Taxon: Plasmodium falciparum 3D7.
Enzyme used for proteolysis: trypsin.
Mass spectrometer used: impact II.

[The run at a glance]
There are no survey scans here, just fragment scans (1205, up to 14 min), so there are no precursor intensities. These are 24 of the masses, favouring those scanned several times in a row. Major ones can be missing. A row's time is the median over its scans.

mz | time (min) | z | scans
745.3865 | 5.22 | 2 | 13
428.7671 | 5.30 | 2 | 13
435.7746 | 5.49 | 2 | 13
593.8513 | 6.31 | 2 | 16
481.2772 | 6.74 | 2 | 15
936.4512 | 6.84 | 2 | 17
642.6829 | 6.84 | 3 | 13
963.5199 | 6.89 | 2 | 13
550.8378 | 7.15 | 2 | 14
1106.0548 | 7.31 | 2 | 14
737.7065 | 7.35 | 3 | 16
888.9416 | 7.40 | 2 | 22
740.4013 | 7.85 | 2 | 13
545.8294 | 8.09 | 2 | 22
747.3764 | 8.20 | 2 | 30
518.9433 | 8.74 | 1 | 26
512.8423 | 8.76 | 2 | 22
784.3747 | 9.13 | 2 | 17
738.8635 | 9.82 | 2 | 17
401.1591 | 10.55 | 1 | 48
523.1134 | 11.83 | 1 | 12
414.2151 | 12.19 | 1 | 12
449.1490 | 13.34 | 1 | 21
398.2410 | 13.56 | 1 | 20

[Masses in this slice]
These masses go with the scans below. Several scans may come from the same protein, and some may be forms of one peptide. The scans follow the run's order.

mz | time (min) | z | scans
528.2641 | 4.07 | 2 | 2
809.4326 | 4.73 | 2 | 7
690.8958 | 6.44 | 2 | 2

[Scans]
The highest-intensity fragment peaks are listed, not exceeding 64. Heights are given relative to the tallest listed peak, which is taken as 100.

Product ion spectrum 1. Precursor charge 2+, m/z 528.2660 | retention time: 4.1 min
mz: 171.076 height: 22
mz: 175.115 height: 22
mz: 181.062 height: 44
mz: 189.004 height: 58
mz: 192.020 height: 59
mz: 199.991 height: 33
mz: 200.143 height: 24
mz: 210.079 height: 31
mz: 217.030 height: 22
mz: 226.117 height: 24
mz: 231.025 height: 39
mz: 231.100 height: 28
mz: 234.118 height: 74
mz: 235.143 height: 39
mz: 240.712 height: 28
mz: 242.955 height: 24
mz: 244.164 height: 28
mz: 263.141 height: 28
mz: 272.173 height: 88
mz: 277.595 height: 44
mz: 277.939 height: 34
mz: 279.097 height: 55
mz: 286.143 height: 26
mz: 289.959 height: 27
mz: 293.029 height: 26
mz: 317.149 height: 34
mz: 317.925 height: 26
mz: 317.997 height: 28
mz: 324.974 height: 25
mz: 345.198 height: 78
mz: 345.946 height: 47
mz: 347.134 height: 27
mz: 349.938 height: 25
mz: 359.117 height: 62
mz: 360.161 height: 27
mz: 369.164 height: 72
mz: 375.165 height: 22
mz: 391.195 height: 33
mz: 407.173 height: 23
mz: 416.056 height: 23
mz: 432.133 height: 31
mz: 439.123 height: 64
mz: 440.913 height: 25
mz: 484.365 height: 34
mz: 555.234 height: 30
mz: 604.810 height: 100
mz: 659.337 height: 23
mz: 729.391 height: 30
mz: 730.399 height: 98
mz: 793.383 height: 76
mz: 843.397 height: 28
Matched peaks:
mz,ion
793.383,y6
263.141,b2
729.391,y6-CH4SO
360.161,b3-H2O
235.143,a2
Possible sequences:
#1 VYDM[+15.9949]IDKR: 60%
Source protein: RNA helicase (PF3D7_1468700, Q8IKF0), if the peptide is right

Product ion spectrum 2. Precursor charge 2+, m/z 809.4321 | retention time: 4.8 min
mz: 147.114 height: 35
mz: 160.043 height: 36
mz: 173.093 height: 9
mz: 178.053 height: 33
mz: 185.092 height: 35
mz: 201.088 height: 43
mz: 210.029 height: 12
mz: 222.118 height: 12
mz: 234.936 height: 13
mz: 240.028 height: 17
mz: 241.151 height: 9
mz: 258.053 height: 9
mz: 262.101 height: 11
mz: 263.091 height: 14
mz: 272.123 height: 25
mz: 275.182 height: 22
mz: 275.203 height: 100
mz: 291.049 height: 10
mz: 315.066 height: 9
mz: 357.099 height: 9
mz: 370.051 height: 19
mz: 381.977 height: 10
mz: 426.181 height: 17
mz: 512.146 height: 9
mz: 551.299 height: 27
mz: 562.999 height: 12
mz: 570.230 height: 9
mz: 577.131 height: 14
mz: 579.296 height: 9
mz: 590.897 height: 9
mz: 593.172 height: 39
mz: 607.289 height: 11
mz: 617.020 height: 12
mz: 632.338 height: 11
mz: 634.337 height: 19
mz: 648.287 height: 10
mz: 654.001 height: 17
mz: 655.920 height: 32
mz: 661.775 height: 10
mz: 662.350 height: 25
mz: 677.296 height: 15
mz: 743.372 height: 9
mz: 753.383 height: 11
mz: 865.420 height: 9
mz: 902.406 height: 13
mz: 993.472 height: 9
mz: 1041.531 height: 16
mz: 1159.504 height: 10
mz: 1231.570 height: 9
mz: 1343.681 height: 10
Matched peaks:
mz,ion
147.114,y1
275.203,y2
201.088,b2
272.123,b3
579.296,b6
1343.681,b13
607.289,b12-NH3^2
173.093,a2
551.299,a6
Possible sequences:
#1 EAAGIHTTTFNSIKK: 90%
Source protein: Actin-1 (ACT1, Q8I4X0)

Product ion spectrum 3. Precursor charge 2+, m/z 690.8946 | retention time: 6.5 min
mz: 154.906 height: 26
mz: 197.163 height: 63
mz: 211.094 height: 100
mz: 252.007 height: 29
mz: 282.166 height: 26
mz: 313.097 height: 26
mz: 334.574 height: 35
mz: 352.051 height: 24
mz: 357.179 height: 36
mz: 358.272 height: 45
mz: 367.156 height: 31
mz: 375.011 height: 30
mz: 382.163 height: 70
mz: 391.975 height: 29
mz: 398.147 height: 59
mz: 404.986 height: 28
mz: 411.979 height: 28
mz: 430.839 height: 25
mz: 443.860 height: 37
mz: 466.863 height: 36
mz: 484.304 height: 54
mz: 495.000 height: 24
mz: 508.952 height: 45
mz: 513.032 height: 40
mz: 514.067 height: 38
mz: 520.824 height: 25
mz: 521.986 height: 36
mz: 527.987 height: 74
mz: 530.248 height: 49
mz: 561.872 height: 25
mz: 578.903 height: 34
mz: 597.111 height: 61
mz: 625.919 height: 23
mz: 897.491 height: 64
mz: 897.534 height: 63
Matched peaks:
mz,ion
897.491,y8
484.304,b4
Possible sequences:
#1 KIEIPLPNETAR: 60%
Source protein: 26S protease regulatory subunit 10B, putative (PF3D7_1306400, Q8IEQ1), if the peptide is right

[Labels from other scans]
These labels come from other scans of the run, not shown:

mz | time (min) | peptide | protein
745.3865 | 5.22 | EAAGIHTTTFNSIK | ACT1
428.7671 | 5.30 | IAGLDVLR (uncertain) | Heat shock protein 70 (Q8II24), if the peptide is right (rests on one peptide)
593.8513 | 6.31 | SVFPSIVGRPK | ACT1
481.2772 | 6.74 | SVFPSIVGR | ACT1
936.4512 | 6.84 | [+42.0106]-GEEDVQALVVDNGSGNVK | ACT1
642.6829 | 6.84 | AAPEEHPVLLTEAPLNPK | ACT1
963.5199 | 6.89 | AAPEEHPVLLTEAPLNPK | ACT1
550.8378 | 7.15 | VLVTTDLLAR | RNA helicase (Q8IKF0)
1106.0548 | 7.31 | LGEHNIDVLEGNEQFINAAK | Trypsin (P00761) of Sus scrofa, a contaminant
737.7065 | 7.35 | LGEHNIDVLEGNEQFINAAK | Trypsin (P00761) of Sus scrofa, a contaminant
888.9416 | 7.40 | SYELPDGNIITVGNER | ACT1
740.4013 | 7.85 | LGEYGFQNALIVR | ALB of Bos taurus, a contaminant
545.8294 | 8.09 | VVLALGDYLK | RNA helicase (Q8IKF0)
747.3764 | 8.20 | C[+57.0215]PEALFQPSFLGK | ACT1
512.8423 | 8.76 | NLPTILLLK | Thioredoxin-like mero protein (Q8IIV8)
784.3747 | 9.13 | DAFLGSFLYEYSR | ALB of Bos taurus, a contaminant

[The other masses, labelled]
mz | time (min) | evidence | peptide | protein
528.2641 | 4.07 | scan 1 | VYDM[+15.9949]IDKR (uncertain) | RNA helicase (Q8IKF0), if the peptide is right
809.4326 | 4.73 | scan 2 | EAAGIHTTTFNSIKK | ACT1
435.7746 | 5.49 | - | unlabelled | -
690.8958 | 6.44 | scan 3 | KIEIPLPNETAR (uncertain) | 26S protease regulatory subunit 10B, putative (Q8IEQ1), if the peptide is right
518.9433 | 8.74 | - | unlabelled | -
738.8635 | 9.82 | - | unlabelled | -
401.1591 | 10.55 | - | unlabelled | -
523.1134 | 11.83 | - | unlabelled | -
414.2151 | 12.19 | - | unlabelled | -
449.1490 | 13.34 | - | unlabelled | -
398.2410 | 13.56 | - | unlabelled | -